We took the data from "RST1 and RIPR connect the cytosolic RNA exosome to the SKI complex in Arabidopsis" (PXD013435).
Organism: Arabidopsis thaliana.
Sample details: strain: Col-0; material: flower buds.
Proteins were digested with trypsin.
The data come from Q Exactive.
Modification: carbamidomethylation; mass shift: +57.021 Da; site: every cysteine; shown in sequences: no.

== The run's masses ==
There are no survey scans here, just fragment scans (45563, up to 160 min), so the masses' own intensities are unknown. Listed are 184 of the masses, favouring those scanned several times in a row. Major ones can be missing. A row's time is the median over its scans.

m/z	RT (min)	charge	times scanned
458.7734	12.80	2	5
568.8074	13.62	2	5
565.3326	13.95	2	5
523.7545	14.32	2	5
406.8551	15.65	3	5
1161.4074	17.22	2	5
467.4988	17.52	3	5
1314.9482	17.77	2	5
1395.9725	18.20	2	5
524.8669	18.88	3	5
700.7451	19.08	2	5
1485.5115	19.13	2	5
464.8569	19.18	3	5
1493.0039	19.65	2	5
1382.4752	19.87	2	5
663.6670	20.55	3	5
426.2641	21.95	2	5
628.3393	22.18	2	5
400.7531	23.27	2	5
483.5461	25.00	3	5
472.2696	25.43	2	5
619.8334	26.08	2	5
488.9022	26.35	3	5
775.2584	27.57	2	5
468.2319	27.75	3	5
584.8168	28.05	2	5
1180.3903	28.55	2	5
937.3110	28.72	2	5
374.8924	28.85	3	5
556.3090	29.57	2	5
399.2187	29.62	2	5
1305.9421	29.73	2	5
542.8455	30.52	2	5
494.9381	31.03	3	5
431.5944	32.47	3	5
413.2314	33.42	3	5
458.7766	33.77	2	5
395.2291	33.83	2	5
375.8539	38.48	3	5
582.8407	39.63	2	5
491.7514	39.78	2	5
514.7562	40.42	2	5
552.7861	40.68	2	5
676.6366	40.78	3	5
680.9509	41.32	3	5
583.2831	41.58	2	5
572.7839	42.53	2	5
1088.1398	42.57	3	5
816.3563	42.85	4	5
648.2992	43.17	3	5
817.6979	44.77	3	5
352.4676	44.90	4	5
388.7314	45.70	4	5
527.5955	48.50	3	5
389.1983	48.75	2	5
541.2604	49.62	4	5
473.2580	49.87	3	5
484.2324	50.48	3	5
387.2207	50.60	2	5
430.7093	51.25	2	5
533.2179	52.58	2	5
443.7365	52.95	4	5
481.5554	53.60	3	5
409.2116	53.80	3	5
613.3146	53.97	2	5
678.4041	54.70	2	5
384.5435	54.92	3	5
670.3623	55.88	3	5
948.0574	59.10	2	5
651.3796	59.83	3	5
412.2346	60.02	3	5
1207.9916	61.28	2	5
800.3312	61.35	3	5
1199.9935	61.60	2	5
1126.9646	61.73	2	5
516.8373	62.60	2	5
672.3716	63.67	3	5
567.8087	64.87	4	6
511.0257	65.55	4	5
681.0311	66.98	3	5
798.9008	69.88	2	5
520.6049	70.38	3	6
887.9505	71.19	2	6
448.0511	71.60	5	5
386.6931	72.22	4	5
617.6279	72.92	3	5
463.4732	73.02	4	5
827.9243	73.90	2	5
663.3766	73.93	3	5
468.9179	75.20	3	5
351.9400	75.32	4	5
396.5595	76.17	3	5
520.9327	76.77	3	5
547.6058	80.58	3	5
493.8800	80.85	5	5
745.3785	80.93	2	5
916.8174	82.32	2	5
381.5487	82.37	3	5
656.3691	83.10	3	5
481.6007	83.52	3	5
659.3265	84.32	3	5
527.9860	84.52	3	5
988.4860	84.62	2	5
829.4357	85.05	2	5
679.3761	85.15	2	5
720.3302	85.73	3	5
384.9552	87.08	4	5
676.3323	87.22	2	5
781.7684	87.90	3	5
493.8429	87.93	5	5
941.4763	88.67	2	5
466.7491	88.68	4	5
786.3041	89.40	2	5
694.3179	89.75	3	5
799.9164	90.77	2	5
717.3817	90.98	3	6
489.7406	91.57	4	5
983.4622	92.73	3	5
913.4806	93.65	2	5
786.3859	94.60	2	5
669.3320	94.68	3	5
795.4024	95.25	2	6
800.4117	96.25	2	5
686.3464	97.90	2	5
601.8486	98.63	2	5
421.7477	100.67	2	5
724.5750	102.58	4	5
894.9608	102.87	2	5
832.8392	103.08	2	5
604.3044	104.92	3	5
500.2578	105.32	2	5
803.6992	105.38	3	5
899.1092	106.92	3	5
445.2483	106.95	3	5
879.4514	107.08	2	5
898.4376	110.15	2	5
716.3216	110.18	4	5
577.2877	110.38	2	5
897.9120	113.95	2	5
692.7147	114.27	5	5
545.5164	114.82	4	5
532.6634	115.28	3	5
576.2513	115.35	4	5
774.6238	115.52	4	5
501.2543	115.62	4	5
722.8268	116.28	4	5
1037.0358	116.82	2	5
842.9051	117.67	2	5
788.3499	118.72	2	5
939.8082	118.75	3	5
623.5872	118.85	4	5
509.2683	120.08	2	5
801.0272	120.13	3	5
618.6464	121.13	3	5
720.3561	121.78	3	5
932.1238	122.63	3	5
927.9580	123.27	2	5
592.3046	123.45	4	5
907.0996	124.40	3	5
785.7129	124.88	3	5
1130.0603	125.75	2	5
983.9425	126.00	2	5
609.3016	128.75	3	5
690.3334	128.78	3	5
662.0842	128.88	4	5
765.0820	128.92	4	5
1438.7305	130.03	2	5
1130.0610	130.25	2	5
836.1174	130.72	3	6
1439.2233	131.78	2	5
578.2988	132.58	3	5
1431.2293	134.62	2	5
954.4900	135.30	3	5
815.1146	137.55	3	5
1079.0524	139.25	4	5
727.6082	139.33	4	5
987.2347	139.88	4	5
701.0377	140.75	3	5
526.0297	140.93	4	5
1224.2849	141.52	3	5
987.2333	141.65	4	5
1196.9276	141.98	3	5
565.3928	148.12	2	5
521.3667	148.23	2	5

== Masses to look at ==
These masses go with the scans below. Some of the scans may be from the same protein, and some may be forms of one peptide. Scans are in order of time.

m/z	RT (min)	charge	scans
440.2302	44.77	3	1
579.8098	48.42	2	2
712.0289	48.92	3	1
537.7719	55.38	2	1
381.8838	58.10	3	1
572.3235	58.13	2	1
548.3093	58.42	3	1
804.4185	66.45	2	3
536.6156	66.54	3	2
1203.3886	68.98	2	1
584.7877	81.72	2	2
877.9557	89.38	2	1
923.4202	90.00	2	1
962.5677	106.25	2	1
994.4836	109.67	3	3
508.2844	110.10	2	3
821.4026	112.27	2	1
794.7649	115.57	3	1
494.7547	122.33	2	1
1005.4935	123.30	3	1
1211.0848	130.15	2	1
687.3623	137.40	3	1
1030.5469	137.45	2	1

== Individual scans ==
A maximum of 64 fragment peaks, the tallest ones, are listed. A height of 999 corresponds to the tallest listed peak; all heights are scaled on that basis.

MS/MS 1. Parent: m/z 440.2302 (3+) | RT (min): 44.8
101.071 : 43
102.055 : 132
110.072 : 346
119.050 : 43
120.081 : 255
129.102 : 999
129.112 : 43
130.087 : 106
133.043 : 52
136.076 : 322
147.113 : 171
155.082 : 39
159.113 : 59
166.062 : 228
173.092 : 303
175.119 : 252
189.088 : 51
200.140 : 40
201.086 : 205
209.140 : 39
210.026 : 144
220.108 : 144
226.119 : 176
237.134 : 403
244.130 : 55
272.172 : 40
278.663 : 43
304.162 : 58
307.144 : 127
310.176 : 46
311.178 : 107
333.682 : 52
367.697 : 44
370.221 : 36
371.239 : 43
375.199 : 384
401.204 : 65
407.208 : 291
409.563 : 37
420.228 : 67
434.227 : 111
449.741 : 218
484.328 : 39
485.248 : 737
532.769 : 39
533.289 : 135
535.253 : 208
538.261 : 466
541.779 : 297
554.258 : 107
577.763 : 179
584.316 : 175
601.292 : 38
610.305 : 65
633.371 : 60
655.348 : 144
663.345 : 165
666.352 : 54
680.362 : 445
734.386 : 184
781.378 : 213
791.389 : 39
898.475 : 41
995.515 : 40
Ions assigned: 175.119: y1 +R, 304.162: y2 +E, 375.199: y3 +A, 538.261: y4 +Y, 666.352: y5 +K, 333.682: y5 2+, 781.378: y6 +D, 995.515: y8 +TI, 541.779: y9 2+ +S, 610.305: y10 2+ +H, 237.134: b2 +VH, 532.769: y9-H2O 2+, 407.208: b4-H2O, 209.140: a2, 434.227: parent-H2O 3+, 102.055: imm(E), 110.072: imm(H), 129.112: imm(R), 136.076: imm(Y)
What it could be:
1) VHSTIDKYAER: 99%
From: ATPase 3, plasma membrane-type (AHA3, P20431)
Probably co-isolated: RVNDVAKDICK, 3+, precursor 439.90. Ions: 147.113: y1, 307.144: y2, 370.221: b3, 420.228: y3, 485.248: b4, 535.253: y4, 584.316: b5, 655.348: b6, 663.345: y5, 734.386: y6, 898.475: b8

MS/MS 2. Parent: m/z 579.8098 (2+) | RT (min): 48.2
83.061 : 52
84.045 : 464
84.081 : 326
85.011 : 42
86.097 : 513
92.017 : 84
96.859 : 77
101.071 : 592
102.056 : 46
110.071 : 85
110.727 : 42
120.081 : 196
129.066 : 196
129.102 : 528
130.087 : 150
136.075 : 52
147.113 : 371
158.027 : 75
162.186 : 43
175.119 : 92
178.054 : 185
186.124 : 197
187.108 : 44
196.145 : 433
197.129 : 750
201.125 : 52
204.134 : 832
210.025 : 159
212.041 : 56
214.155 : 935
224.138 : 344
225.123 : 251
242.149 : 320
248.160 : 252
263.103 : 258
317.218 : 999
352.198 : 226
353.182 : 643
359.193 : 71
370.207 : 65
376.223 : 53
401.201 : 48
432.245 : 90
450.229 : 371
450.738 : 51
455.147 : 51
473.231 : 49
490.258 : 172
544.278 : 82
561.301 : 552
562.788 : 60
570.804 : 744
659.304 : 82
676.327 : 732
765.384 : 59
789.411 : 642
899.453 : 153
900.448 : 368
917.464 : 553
Ions assigned: 147.113: y1 +K, 248.160: y2 +T, 376.223: y3 +Q, 490.258: y4 +N, 561.301: y5 +A, 676.327: y6 +D, 789.411: y7 +L, 917.464: y8 +Q, 242.149: b2 +QI, 370.207: b3 +Q, 129.102: y1-H2O, 130.087: y1-NH3, 359.193: y3-NH3, 473.231: y4-NH3, 544.278: y5-NH3, 659.304: y6-NH3, 899.453: y8-H2O, 900.448: y8-NH3, 450.229: y8-H2O 2+, 224.138: b2-H2O, 225.123: b2-NH3, 352.198: b3-H2O, 353.182: b3-NH3, 765.384: b7-H2O, 101.071: a1, 214.155: a2, 570.804: parent-H2O 2+, 84.045: imm(Q-NH3), 84.081: imm(K-NH3), 86.097: imm(L/I)
What it could be:
1) QIQLDANQTK: 99%
From: Protein CHUP1, chloroplastic (CHUP1, Q9LI74)

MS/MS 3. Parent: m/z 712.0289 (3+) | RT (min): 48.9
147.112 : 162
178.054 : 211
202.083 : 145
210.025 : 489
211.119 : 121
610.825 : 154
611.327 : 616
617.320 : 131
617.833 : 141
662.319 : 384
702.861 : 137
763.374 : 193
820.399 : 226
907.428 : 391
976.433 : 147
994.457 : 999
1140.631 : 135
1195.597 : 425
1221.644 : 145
Ions assigned: 662.319: y7, 763.374: y8 +T, 820.399: y9 +G, 907.428: y10 +S, 994.457: y11 +S, 610.825: y13 2+ +LI, 702.861: y15 2+ +PS, 1140.631: b11, 202.083: int NS
What it could be:
1) ESKKEGAPSLISSGTGNSSAAR: 90%
From: Protein CHUP1, chloroplastic (CHUP1, Q9LI74)

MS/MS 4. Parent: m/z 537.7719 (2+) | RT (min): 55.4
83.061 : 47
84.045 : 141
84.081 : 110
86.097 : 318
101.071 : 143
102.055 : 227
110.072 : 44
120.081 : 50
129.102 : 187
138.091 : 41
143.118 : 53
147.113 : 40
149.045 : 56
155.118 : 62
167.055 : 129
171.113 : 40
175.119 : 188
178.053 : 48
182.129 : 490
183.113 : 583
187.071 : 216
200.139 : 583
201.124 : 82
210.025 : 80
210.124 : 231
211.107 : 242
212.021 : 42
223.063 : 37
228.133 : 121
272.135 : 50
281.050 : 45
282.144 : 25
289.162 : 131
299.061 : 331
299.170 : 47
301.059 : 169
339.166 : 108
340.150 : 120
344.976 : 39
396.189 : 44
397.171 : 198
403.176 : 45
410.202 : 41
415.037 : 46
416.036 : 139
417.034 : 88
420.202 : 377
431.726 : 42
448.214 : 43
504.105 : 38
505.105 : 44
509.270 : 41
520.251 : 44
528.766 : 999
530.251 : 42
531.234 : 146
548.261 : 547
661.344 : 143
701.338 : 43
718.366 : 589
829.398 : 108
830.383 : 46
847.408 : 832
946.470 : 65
Ions assigned: 175.119: y1 +R, 289.162: y2 +N, 420.202: y3 +M, 548.261: y4 +Q, 661.344: y5 +L, 718.366: y6 +G, 847.408: y7 +E, 946.470: y8 +V, 228.133: b2 +QV, 272.135: y2-NH3, 403.176: y3-NH3, 530.251: y4-H2O, 531.234: y4-NH3, 701.338: y6-NH3, 829.398: y7-H2O, 830.383: y7-NH3, 210.124: b2-H2O, 211.107: b2-NH3, 339.166: b3-H2O, 340.150: b3-NH3, 396.189: b4-H2O, 397.171: b4-NH3, 509.270: b5-H2O, 101.071: a1, 200.139: a2, 528.766: parent-H2O 2+, 143.118: int GL-CO, 171.113: int GL, 187.071: int EG, 299.170: int GLQ, 84.045: imm(E-H2O), 86.097: imm(L/I), 102.055: imm(E)
What it could be:
1) QVEGLQMNR: 99%
From: Protein CHUP1, chloroplastic (CHUP1, Q9LI74)

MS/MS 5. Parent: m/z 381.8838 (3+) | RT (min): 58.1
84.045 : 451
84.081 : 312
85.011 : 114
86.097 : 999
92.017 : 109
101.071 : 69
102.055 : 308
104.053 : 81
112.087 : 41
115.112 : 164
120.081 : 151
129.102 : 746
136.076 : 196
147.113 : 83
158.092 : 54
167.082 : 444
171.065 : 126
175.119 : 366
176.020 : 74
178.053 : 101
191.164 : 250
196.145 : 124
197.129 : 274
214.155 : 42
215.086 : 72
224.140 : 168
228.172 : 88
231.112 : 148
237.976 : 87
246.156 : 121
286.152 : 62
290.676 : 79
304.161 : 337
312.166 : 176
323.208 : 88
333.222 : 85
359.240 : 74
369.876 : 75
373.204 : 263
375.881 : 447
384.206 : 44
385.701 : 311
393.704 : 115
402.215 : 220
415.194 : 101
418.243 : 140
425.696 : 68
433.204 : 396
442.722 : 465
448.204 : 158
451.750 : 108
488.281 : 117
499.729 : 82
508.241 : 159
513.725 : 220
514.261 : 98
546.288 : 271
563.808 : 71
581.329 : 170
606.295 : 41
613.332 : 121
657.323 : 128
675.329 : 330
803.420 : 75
Ions assigned: 175.119: y1 +R, 304.161: y2 +E, 433.204: y3 +E, 546.288: y4 +L, 675.329: y5 +E, 803.420: y6 +K, 402.215: y6 2+, 451.750: y7 2+ +V, 158.092: y1-NH3, 286.152: y2-H2O, 415.194: y3-H2O, 657.323: y5-H2O, 393.704: y6-NH3 2+, 224.140: b2-H2O, 323.208: b3-H2O, 581.329: b5-NH3, 290.676: b5-H2O 2+, 101.071: a1, 214.155: a2, 375.881: parent-H2O 3+, 84.045: imm(E-H2O), 84.081: imm(K-NH3), 86.097: imm(L/I), 102.055: imm(E), 112.087: imm(R-NH3)
What it could be:
1) QLVKELEER: 99%
From: Protein CHUP1, chloroplastic (CHUP1, Q9LI74)

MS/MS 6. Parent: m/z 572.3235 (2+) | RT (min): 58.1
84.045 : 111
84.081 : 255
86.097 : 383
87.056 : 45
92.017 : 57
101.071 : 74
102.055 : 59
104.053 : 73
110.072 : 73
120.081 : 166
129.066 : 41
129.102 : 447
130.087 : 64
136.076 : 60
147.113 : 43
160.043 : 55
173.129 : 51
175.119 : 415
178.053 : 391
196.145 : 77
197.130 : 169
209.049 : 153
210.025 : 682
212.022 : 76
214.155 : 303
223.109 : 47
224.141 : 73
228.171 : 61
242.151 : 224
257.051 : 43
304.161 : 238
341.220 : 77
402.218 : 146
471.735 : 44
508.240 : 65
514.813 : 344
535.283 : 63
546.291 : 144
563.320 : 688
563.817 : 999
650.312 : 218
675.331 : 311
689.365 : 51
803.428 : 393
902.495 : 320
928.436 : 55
Same neutral mass as scan 5, at another charge and at about the same time. Shared peaks include scan 5's y1, y2, y4, y5, y6 and y6 2+.
Ions assigned: 175.119: y1 +R, 304.161: y2 +E, 546.291: y4 +LE, 675.331: y5 +E, 803.428: y6 +K, 402.218: y6 2+, 902.495: y7 +V, 242.151: b2 +QL, 341.220: b3 +V, 224.141: b2-H2O, 101.071: a1, 214.155: a2, 563.320: parent-H2O 2+, 563.817: parent-NH3 2+, 228.171: int VK, 84.045: imm(E-H2O), 84.081: imm(K-NH3), 86.097: imm(L/I), 102.055: imm(E)
What it could be:
1) QLVKELEER: 99%
From: Protein CHUP1, chloroplastic (CHUP1, Q9LI74)

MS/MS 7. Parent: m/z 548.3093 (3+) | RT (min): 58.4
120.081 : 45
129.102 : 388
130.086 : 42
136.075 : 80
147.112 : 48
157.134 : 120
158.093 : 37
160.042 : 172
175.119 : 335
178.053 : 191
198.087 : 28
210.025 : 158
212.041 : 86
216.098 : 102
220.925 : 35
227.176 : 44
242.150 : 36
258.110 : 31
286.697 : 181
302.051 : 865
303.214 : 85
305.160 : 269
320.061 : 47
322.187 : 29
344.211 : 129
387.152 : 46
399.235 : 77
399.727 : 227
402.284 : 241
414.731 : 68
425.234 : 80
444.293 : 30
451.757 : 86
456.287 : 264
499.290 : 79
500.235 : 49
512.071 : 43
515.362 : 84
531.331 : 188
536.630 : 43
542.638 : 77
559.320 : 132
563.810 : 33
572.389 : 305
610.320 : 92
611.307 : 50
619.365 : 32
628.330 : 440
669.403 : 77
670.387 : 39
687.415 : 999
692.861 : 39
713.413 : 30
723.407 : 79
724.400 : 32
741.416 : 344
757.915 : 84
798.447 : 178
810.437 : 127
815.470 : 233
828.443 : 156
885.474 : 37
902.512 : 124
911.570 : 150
Ions assigned: 147.112: y1 +K, 303.214: y2 +R, 402.284: y3 +V, 515.362: y4 +I, 572.389: y5 +G, 286.697: y5 2+, 687.415: y6 +N[Deamidated], 344.211: y6 2+, 815.470: y7 +Q, 902.512: y8 +S, 451.757: y8 2+, 757.915: y13 2+, 499.290: b4, 628.330: b5 +E, 741.416: b6 +L, 828.443: b7 +S, 414.731: b7 2+, 129.102: y1-H2O, 130.086: y1-NH3, 670.387: y6-NH3, 798.447: y7-NH3, 399.727: y7-NH3 2+, 885.474: y8-NH3, 563.810: y10-H2O 2+, 692.861: y12-NH3 2+, 610.320: b5-H2O, 611.307: b5-NH3, 723.407: b6-H2O, 724.400: b6-NH3, 810.437: b7-H2O, 542.638: parent-NH3 3+, 198.087: int SQ-H2O, 216.098: int SQ, 242.150: int LQ, 258.110: int QE, 387.152: int QEE, 500.235: int LQEE
What it could be:
1) KLQEELSQN[Deamidated]GIVRK: 99%
From: Protein CHUP1, chloroplastic (CHUP1, Q9LI74)

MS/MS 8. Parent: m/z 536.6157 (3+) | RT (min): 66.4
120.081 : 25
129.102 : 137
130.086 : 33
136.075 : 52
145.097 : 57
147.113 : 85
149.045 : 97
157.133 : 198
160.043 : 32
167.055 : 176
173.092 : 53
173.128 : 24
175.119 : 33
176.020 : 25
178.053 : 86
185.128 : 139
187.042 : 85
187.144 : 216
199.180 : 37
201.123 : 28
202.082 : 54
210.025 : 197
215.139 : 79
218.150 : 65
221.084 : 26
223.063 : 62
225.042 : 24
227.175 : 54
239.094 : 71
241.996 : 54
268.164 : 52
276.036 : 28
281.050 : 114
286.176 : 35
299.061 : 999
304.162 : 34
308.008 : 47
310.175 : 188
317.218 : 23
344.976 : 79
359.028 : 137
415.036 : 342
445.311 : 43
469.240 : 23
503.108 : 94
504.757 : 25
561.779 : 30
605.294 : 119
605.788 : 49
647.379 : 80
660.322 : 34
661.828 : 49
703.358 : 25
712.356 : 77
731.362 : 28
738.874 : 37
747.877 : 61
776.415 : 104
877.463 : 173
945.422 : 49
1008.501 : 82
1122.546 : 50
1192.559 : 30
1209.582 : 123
Ions assigned: 147.113: y1 +K, 218.150: y2 +A, 317.218: y3 +V, 445.311: y4 +K, 647.379: y6 +SD, 776.415: y7 +E, 877.463: y8 +T, 1008.501: y9 +M, 504.757: y9 2+, 1122.546: y10 +N, 561.779: y10 2+, 1209.582: y11 +S, 605.294: y11 2+, 661.828: y12 2+ +L, 712.356: y13 2+ +T, 747.877: y14 2+ +A, 185.128: b2 +IA, 286.176: b3 +T, 129.102: y1-H2O, 130.086: y1-NH3, 201.123: y2-NH3, 1192.559: y11-NH3, 703.358: y13-H2O 2+, 738.874: y14-H2O 2+, 268.164: b3-H2O, 157.133: a2
What it could be:
1) IATLSNMTESDKVAK: 99%
From: Protein CHUP1, chloroplastic (CHUP1, Q9LI74)

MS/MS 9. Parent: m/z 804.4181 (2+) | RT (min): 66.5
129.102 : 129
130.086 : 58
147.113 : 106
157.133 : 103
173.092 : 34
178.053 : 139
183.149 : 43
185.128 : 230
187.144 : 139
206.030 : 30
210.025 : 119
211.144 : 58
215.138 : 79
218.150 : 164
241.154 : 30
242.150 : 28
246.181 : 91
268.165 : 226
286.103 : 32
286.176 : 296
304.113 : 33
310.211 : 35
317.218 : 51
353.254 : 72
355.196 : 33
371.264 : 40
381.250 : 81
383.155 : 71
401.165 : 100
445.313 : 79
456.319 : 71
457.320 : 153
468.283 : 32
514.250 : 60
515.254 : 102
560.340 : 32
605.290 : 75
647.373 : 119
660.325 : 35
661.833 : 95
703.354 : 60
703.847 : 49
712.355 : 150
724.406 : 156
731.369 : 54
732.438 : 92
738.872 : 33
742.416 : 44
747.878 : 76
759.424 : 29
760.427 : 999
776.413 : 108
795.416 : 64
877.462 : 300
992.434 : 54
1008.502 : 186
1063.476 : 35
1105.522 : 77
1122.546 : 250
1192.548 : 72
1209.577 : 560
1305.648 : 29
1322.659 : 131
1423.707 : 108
The same neutral mass as scan 8, in a different charge state and at about the same time. Recurring here: that scan's y8, y9, y10, y11, y11 2+, y12 2+, y13 2+ and y14 2+.
Ions assigned: 147.113: y1 +K, 218.150: y2 +A, 317.218: y3 +V, 445.313: y4 +K, 560.340: y5 +D, 647.373: y6 +S, 776.413: y7 +E, 877.462: y8 +T, 1008.502: y9 +M, 1122.546: y10 +N, 1209.577: y11 +S, 605.290: y11 2+, 1322.659: y12 +L, 661.833: y12 2+, 1423.707: y13 +T, 712.355: y13 2+, 747.878: y14 2+ +A, 185.128: b2 +IA, 286.176: b3 +T, 731.369: b7, 129.102: y1-H2O, 130.086: y1-NH3, 1105.522: y10-NH3, 1192.548: y11-NH3, 703.354: y13-H2O 2+, 703.847: y13-NH3 2+, 738.872: y14-H2O 2+, 268.165: b3-H2O, 381.250: b4-H2O, 468.283: b5-H2O, 157.133: a2, 795.416: parent-H2O 2+, 173.092: int AT, 187.144: int TL-CO, 215.138: int TL
What it could be:
1) IATLSNMTESDKVAK: 99%
From: Protein CHUP1, chloroplastic (CHUP1, Q9LI74)

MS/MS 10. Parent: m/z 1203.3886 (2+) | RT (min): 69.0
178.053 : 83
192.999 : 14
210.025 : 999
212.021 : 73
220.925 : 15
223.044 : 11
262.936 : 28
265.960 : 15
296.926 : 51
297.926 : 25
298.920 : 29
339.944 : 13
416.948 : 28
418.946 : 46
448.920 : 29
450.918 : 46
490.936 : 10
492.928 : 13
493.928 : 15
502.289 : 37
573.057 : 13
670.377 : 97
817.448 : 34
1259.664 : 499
Ions assigned: none made
What it could be: none found

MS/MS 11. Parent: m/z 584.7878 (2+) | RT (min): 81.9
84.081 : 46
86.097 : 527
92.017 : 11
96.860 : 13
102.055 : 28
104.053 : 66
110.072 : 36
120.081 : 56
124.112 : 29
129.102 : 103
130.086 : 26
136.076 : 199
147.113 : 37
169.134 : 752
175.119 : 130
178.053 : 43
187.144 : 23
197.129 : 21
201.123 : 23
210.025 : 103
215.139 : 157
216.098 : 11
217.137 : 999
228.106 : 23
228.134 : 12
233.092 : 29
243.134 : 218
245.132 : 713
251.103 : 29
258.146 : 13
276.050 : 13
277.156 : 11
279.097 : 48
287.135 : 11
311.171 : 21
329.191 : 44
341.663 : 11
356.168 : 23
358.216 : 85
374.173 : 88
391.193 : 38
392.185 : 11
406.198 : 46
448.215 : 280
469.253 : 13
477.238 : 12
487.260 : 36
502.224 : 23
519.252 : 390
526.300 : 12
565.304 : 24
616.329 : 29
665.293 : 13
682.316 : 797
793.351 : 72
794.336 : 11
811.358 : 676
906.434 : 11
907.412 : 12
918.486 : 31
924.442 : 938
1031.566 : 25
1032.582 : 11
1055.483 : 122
Ions assigned: 175.119: y1 +R, 391.193: y3 +SE, 448.215: y4 +G, 519.252: y5 +A, 682.316: y6 +Y, 341.663: y6 2+, 811.358: y7 +E, 924.442: y8 +L, 1055.483: y9 +M, 245.132: b2 +LM, 358.216: b3 +L, 487.260: b4 +E, 287.135: y2-NH3, 502.224: y5-NH3, 665.293: y6-NH3, 793.351: y7-H2O, 794.336: y7-NH3, 906.434: y8-H2O, 907.412: y8-NH3, 469.253: b4-H2O, 217.137: a2, 215.139: int LE-CO, 216.098: int AGS, 243.134: int LE, 374.173: int MLE, 406.198: int LEY, 477.238: int LEYA, 86.097: imm(L/I), 102.055: imm(E), 104.053: imm(M), 136.076: imm(Y)
What it could be:
1) LMLEYAGSER: 99%
From: Protein CHUP1, chloroplastic (CHUP1, Q9LI74)

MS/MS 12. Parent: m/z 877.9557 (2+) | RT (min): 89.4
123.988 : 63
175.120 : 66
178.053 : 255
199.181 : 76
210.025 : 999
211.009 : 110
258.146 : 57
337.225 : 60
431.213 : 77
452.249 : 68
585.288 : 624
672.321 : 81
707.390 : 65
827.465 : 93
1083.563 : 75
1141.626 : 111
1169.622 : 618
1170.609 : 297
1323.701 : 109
Ions assigned: 431.213: y4, 585.288: y6 +PG, 672.321: y7 +S, 1083.563: y11, 827.465: b7, 1169.622: b11, 1323.701: b13 +PG, 199.181: a2, 1141.626: a11, 452.249: int PGPLS
What it could be:
1) LIEEVSRSPASPGPLSD selected as M+1: 90%
From: Probable inactive receptor kinase At5g16590 (At5g16590, Q9FMD7)

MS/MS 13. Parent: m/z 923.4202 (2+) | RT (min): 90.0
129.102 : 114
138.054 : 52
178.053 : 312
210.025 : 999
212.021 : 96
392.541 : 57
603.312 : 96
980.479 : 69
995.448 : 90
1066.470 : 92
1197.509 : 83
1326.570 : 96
Ions assigned: 603.312: y5, 995.448: y8 +YND, 1066.470: y9 +A, 1197.509: y10 +M, 1326.570: y11 +E
What it could be:
1) KYEVEMAYNDGELER: 90%
From: Protein CHUP1, chloroplastic (CHUP1, Q9LI74)

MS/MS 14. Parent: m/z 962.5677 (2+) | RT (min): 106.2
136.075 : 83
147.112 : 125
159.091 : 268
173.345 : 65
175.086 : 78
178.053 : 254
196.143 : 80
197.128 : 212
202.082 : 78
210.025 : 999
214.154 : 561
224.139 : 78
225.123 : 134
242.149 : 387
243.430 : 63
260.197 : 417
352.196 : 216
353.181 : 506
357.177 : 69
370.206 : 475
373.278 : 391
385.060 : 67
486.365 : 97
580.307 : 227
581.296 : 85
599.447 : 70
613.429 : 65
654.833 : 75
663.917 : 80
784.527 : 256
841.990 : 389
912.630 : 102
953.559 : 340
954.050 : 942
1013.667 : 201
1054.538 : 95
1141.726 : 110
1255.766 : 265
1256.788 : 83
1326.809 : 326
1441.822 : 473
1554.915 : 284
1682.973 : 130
Relative to scan 2, the neutral mass is about 765.52 Da heavier. The peaks in common include scan 2's b2, b3 and y1. Shifted by that mass: that scan's y2 to 1013.667 (y9 here), y3 to 1141.726 (y10 here), y4 to 1255.766 (y11 here), y5 to 1326.809 (y12 here), y6 to 1441.822 (y13 here).
Ions assigned: 147.112: y1 +K, 260.197: y2 +L, 373.278: y3 +L, 486.365: y4 +L, 599.447: y5 +L, 784.527: y7 +GQ, 912.630: y8 +K, 1013.667: y9 +T, 1141.726: y10 +Q, 1255.766: y11 +N, 1326.809: y12 +A, 1441.822: y13 +D, 1554.915: y14 +L, 1682.973: y15 +Q, 841.990: y15 2+, 242.149: b2 +QI, 370.206: b3 +Q, 224.139: b2-H2O, 225.123: b2-NH3, 352.196: b3-H2O, 353.181: b3-NH3, 580.307: b5-H2O, 581.296: b5-NH3, 654.833: b12-NH3 2+, 214.154: a2, 953.559: parent-H2O 2+, 954.050: parent-NH3 2+, 357.177: int QLD
What it could be:
1) QIQLDANQTKGQLLLLK: 99%
From: Protein CHUP1, chloroplastic (CHUP1, Q9LI74)

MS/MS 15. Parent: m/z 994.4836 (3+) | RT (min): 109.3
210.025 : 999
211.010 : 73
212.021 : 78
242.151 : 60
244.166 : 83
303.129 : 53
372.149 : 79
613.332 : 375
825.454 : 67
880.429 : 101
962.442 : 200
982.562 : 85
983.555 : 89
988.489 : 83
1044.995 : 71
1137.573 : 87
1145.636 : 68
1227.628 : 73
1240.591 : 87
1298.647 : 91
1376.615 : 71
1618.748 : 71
Ions assigned: none made
What it could be: not identified

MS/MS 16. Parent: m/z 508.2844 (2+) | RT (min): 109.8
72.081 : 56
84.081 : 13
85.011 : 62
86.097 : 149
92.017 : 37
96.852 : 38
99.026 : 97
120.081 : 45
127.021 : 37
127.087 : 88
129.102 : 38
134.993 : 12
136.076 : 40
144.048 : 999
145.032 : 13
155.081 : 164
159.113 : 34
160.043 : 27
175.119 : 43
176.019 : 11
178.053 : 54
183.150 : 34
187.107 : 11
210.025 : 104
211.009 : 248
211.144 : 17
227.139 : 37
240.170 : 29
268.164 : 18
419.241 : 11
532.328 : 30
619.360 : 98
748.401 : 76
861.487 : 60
Ions assigned: 175.119: y1 +R, 419.241: y3 +MI, 532.328: y4 +L, 619.360: y5 +S, 748.401: y6 +E, 861.487: y7 +L, 155.081: b2 +GP, 268.164: b3 +L, 127.087: a2, 240.170: a3, 86.097: imm(L/I)
What it could be:
1) GPLESLMIR: 99%
From: Protein CHUP1, chloroplastic (CHUP1, Q9LI74)

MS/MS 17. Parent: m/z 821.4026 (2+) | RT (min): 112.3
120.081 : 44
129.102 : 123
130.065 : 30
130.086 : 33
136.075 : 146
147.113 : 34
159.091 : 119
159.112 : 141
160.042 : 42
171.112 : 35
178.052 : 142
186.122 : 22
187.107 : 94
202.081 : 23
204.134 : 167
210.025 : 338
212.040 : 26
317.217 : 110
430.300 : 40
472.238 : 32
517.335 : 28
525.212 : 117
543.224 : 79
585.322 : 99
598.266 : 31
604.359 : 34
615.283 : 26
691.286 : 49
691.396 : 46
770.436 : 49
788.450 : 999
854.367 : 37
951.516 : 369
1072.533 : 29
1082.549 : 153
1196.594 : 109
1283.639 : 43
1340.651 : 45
Ions assigned: 147.113: y1 +K, 204.134: y2 +G, 317.217: y3 +L, 430.300: y4 +L, 517.335: y5 +S, 604.359: y6 +S, 691.396: y7 +S, 788.450: y8 +P, 951.516: y9 +Y, 1082.549: y10 +M, 1196.594: y11 +N, 1283.639: y12 +S, 1340.651: y13 +G, 171.112: b2 +LG, 691.286: b7, 129.102: y1-H2O, 130.086: y1-NH3, 186.122: y2-H2O, 187.107: y2-NH3, 770.436: y8-H2O, 543.224: b6-NH3, 202.081: int SN, 472.238: int PSSSL, 585.322: int PSSSLL, 136.075: imm(Y)
What it could be:
1) LGMGSNMYPSSSLLGK: 99%
From: ATPase 3, plasma membrane-type (AHA3, P20431)

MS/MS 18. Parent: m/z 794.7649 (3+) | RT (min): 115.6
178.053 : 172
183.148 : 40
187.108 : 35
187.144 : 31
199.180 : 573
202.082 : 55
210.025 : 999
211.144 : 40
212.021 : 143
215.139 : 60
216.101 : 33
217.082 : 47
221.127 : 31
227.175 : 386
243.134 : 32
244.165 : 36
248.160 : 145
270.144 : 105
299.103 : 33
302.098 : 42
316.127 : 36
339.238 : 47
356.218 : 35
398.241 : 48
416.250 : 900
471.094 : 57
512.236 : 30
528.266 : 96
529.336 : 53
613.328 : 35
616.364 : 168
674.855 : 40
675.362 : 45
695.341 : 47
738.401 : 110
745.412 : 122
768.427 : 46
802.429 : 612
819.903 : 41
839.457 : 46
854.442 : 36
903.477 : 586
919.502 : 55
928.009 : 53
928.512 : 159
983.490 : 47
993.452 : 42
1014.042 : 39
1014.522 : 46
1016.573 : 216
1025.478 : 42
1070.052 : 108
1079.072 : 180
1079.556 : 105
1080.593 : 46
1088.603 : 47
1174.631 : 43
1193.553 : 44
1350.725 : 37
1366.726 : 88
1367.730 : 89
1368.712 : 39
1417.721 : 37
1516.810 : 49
Ions assigned: 248.160: y2 +TK, 416.250: y4 +PA, 529.336: y5 +L, 616.364: y6 +S, 745.412: y7 +E, 802.429: y8 +G, 903.477: y9 +T, 1016.573: y10 +L, 1174.631: y12 +SA, 1417.721: y14 +DQ, 1516.810: y15 +V, 928.009: y18 2+ +PLK, 1014.042: y20 2+ +GD, 227.175: b2 +LL, 356.218: b3 +E, 528.266: b5 +GD, 738.401: b7 +PL, 1080.593: b10 +KVD, 1366.726: b13 +QSA, 398.241: y4-H2O, 919.502: y18-NH3 2+, 1070.052: y21-NH3 2+, 674.855: b13-H2O 2+, 675.362: b13-NH3 2+, 199.180: a2, 183.148: int PL-CO, 187.144: int LT-CO, 211.144: int PL, 215.139: int LT, 217.082: int ES, 243.134: int LE, 270.144: int PAT, 302.098: int EGD, 339.238: int PLK, 1367.730: b13 13C
What it could be:
1) LLEGDPLKVDQSALTGESLPATK: 99%
From: ATPase 3, plasma membrane-type (AHA3, P20431)

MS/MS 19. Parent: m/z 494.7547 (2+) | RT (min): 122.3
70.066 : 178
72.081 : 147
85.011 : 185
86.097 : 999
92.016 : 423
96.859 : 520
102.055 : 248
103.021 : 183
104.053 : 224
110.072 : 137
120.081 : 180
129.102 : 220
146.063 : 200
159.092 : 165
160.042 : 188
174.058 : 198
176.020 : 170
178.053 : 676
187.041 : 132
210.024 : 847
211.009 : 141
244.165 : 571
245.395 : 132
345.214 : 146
Ions assigned: 244.165: y2 +PK, 345.214: y3 +T, 174.058: b1 +[Acetyl]-M, 129.102: y1-H2O, 146.063: a1, 70.066: imm(P), 86.097: imm(L/I), 102.055: imm(E), 104.053: imm(M)
What it could be:
1) [Acetyl]-MELDLTPK: 90%
From: hypothetical protein (AT9943_LOCUS613, A0A7G2DV64)

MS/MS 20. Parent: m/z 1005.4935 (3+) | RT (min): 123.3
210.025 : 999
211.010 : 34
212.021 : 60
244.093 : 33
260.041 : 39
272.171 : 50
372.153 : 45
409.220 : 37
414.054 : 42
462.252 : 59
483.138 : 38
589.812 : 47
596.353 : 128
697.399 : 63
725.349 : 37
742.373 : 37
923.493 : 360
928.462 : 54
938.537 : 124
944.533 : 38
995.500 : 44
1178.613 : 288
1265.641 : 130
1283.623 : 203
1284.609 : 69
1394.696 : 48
Ions assigned: 272.171: y2 +PR, 596.353: y5 +PNL, 697.399: y6 +T, 923.493: y8 +PE, 462.252: y8 2+, 1178.613: y11 +PGT, 589.812: y11 2+, 1265.641: y12 +S, 1394.696: y13 +E, 372.153: b4, 742.373: b8, 725.349: b8-NH3, 244.093: int DQ
What it could be:
1) NAGESVAITTFGQVDQESPGTPETPNLPR selected as M+2: 90%
From: Protein CHUP1, chloroplastic (CHUP1, Q9LI74)

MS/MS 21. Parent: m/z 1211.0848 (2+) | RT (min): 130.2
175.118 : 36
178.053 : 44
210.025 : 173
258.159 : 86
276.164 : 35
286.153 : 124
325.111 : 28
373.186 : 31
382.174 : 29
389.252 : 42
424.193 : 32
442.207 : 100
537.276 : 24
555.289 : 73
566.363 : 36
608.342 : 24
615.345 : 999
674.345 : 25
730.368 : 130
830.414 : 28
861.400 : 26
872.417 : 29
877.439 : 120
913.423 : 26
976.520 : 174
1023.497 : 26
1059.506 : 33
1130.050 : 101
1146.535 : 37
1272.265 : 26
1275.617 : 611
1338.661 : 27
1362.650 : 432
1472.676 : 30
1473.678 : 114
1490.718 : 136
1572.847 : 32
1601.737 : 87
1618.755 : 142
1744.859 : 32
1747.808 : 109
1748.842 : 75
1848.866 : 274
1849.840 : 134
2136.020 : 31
Ions assigned: 175.118: y1 +R, 276.164: y2 +T, 389.252: y3 +L, 615.345: y5 +PE, 730.368: y6 +D, 877.439: y7 +F, 976.520: y8 +V, 1275.617: y11 +PSD, 1362.650: y12 +S, 1490.718: y13 +Q, 1618.755: y14 +Q, 1747.808: y15 +E, 1848.866: y16 +T, 2136.020: y19 +SSI, 286.153: b2 +WV, 373.186: b3 +S, 674.345: b6 +SIT, 1059.506: b9 +EQQ, 1146.535: b10 +S, 1472.676: y13-H2O, 1473.678: y13-NH3, 1601.737: y14-NH3, 442.207: b4-H2O, 555.289: b5-H2O, 258.159: a2
What it could be:
1) WVSSITEQQSPSDVFDPELTR: 99%
From: Probable inactive receptor kinase At5g16590 (At5g16590, Q9FMD7)

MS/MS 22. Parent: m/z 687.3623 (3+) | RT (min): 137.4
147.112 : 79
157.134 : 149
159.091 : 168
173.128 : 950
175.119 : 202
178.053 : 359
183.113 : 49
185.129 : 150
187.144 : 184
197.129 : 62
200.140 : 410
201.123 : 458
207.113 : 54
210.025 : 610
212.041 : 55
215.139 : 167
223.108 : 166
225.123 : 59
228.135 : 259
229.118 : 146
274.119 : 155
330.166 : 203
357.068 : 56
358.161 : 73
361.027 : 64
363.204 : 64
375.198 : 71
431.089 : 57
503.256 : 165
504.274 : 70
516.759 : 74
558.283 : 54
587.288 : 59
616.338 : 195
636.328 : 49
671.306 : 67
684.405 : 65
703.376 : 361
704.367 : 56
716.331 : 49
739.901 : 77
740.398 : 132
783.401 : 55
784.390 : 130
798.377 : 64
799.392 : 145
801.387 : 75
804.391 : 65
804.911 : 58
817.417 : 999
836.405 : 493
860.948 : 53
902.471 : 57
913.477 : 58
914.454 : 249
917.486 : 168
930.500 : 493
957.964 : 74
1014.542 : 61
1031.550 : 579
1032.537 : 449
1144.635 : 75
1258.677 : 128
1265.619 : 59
Ions assigned: 175.119: y1 +R, 375.198: y3 +AE, 503.256: y4 +Q, 616.338: y5 +L, 703.376: y6 +S, 817.417: y7 +N, 930.500: y8 +I, 1031.550: y9 +T, 1144.635: y10 +I, 1258.677: y11 +N, 201.123: b2 +TV, 330.166: b3 +E, 558.283: b5 +ID, 913.477: y8-NH3, 183.113: b2-H2O, 671.306: b6-H2O, 784.390: b7-H2O, 173.128: a2, 187.144: int IT-CO, 197.129: int IT-H2O, 200.140: int LN-CO, 215.139: int IT, 228.135: int LN, 229.118: int VE, 358.161: int EID
What it could be:
1) TVEIDMLNITINSLQAER: 99%
From: Protein CHUP1, chloroplastic (CHUP1, Q9LI74)

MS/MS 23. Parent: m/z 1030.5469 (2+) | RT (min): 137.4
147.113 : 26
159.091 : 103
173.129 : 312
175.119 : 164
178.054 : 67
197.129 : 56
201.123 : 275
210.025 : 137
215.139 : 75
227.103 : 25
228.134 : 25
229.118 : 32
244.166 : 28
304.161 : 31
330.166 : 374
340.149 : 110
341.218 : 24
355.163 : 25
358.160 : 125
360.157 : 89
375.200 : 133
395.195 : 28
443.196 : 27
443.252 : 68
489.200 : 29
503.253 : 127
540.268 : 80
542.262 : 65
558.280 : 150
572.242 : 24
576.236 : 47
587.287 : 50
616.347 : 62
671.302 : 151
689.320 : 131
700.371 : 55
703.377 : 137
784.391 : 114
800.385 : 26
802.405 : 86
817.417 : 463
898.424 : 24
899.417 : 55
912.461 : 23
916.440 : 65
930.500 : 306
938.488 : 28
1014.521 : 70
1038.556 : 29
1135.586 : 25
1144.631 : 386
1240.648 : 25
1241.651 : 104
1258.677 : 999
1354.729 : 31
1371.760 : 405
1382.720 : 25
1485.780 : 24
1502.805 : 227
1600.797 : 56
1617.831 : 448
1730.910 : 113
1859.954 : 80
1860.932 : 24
The same neutral mass as scan 22, in a different charge state and at about the same time. The peaks in common include that scan's y3, y4, y5, y6, y7, y8, y10 and y11.
Ions assigned: 175.119: y1 +R, 304.161: y2 +E, 375.200: y3 +A, 503.253: y4 +Q, 616.347: y5 +L, 703.377: y6 +S, 817.417: y7 +N, 930.500: y8 +I, 1144.631: y10 +IT, 1258.677: y11 +N, 1371.760: y12 +L, 1502.805: y13 +M, 1617.831: y14 +D, 1730.910: y15 +I, 1859.954: y16 +E, 201.123: b2 +TV, 330.166: b3 +E, 443.252: b4 +I, 558.280: b5 +D, 689.320: b6 +M, 802.405: b7 +L, 916.440: b8 +N, 800.385: y7-NH3, 1014.521: y9-NH3, 1241.651: y11-NH3, 1354.729: y12-NH3, 1485.780: y13-NH3, 1600.797: y14-NH3, 540.268: b5-H2O, 671.302: b6-H2O, 784.391: b7-H2O, 899.417: b8-NH3, 173.129: a2, 197.129: int IT-H2O, 215.139: int IT, 228.134: int LN, 229.118: int VE, 340.149: int EID-H2O, 341.218: int LNI, 358.160: int EID, 360.157: int IDM, 489.200: int EIDM
What it could be:
1) TVEIDMLNITINSLQAER: 90%
From: Protein CHUP1, chloroplastic (CHUP1, Q9LI74)

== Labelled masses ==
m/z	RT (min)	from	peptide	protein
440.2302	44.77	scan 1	VHSTIDKYAER	AHA3
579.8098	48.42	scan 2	QIQLDANQTK	CHUP1
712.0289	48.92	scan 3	ESKKEGAPSLISSGTGNSSAAR	CHUP1
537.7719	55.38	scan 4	QVEGLQMNR	CHUP1
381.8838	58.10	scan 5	QLVKELEER	CHUP1
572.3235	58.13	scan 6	QLVKELEER	CHUP1
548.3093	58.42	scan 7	KLQEELSQN[Deamidated]GIVRK	CHUP1
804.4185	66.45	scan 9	IATLSNMTESDKVAK	CHUP1
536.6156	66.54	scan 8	IATLSNMTESDKVAK	CHUP1
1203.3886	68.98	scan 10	unknown	-
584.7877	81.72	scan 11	LMLEYAGSER	CHUP1
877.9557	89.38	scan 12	LIEEVSRSPASPGPLSD selected as M+1	At5g16590
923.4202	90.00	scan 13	KYEVEMAYNDGELER	CHUP1
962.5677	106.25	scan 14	QIQLDANQTKGQLLLLK	CHUP1
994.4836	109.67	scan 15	unknown	-
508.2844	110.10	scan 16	GPLESLMIR	CHUP1
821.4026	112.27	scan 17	LGMGSNMYPSSSLLGK	AHA3
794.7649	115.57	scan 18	LLEGDPLKVDQSALTGESLPATK	AHA3
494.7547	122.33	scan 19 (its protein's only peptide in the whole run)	[Acetyl]-MELDLTPK	hypothetical protein (A0A7G2DV64) (rests on one peptide)
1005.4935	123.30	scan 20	NAGESVAITTFGQVDQESPGTPETPNLPR selected as M+2	CHUP1
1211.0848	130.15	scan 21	WVSSITEQQSPSDVFDPELTR	At5g16590
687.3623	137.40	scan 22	TVEIDMLNITINSLQAER	CHUP1
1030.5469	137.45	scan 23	TVEIDMLNITINSLQAER	CHUP1

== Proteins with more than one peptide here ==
- Scans 1, 17 and 18: 3 peptides of ATPase 3, plasma membrane-type (AHA3, P20431). These scans cover residues 169-191, 444-454 and 526-541 of its 949 residues.
- Scans 2, 3, 4, 5, 6, 7, 8, 9, 11, 13, 14, 16, 20, 22 and 23: 12 peptides of Protein CHUP1, chloroplastic (CHUP1, Q9LI74). These scans cover residues 119-133, 136-144, 176-193, 195-208, 223-239, 301-315, 333-341, 392-401, 485-522 and 735-756 of its 1004 residues.
- Scans 12 and 21: 2 peptides of Probable inactive receptor kinase At5g16590 (At5g16590, Q9FMD7). These scans cover residues 553-573 and 609-625 of its 625 residues.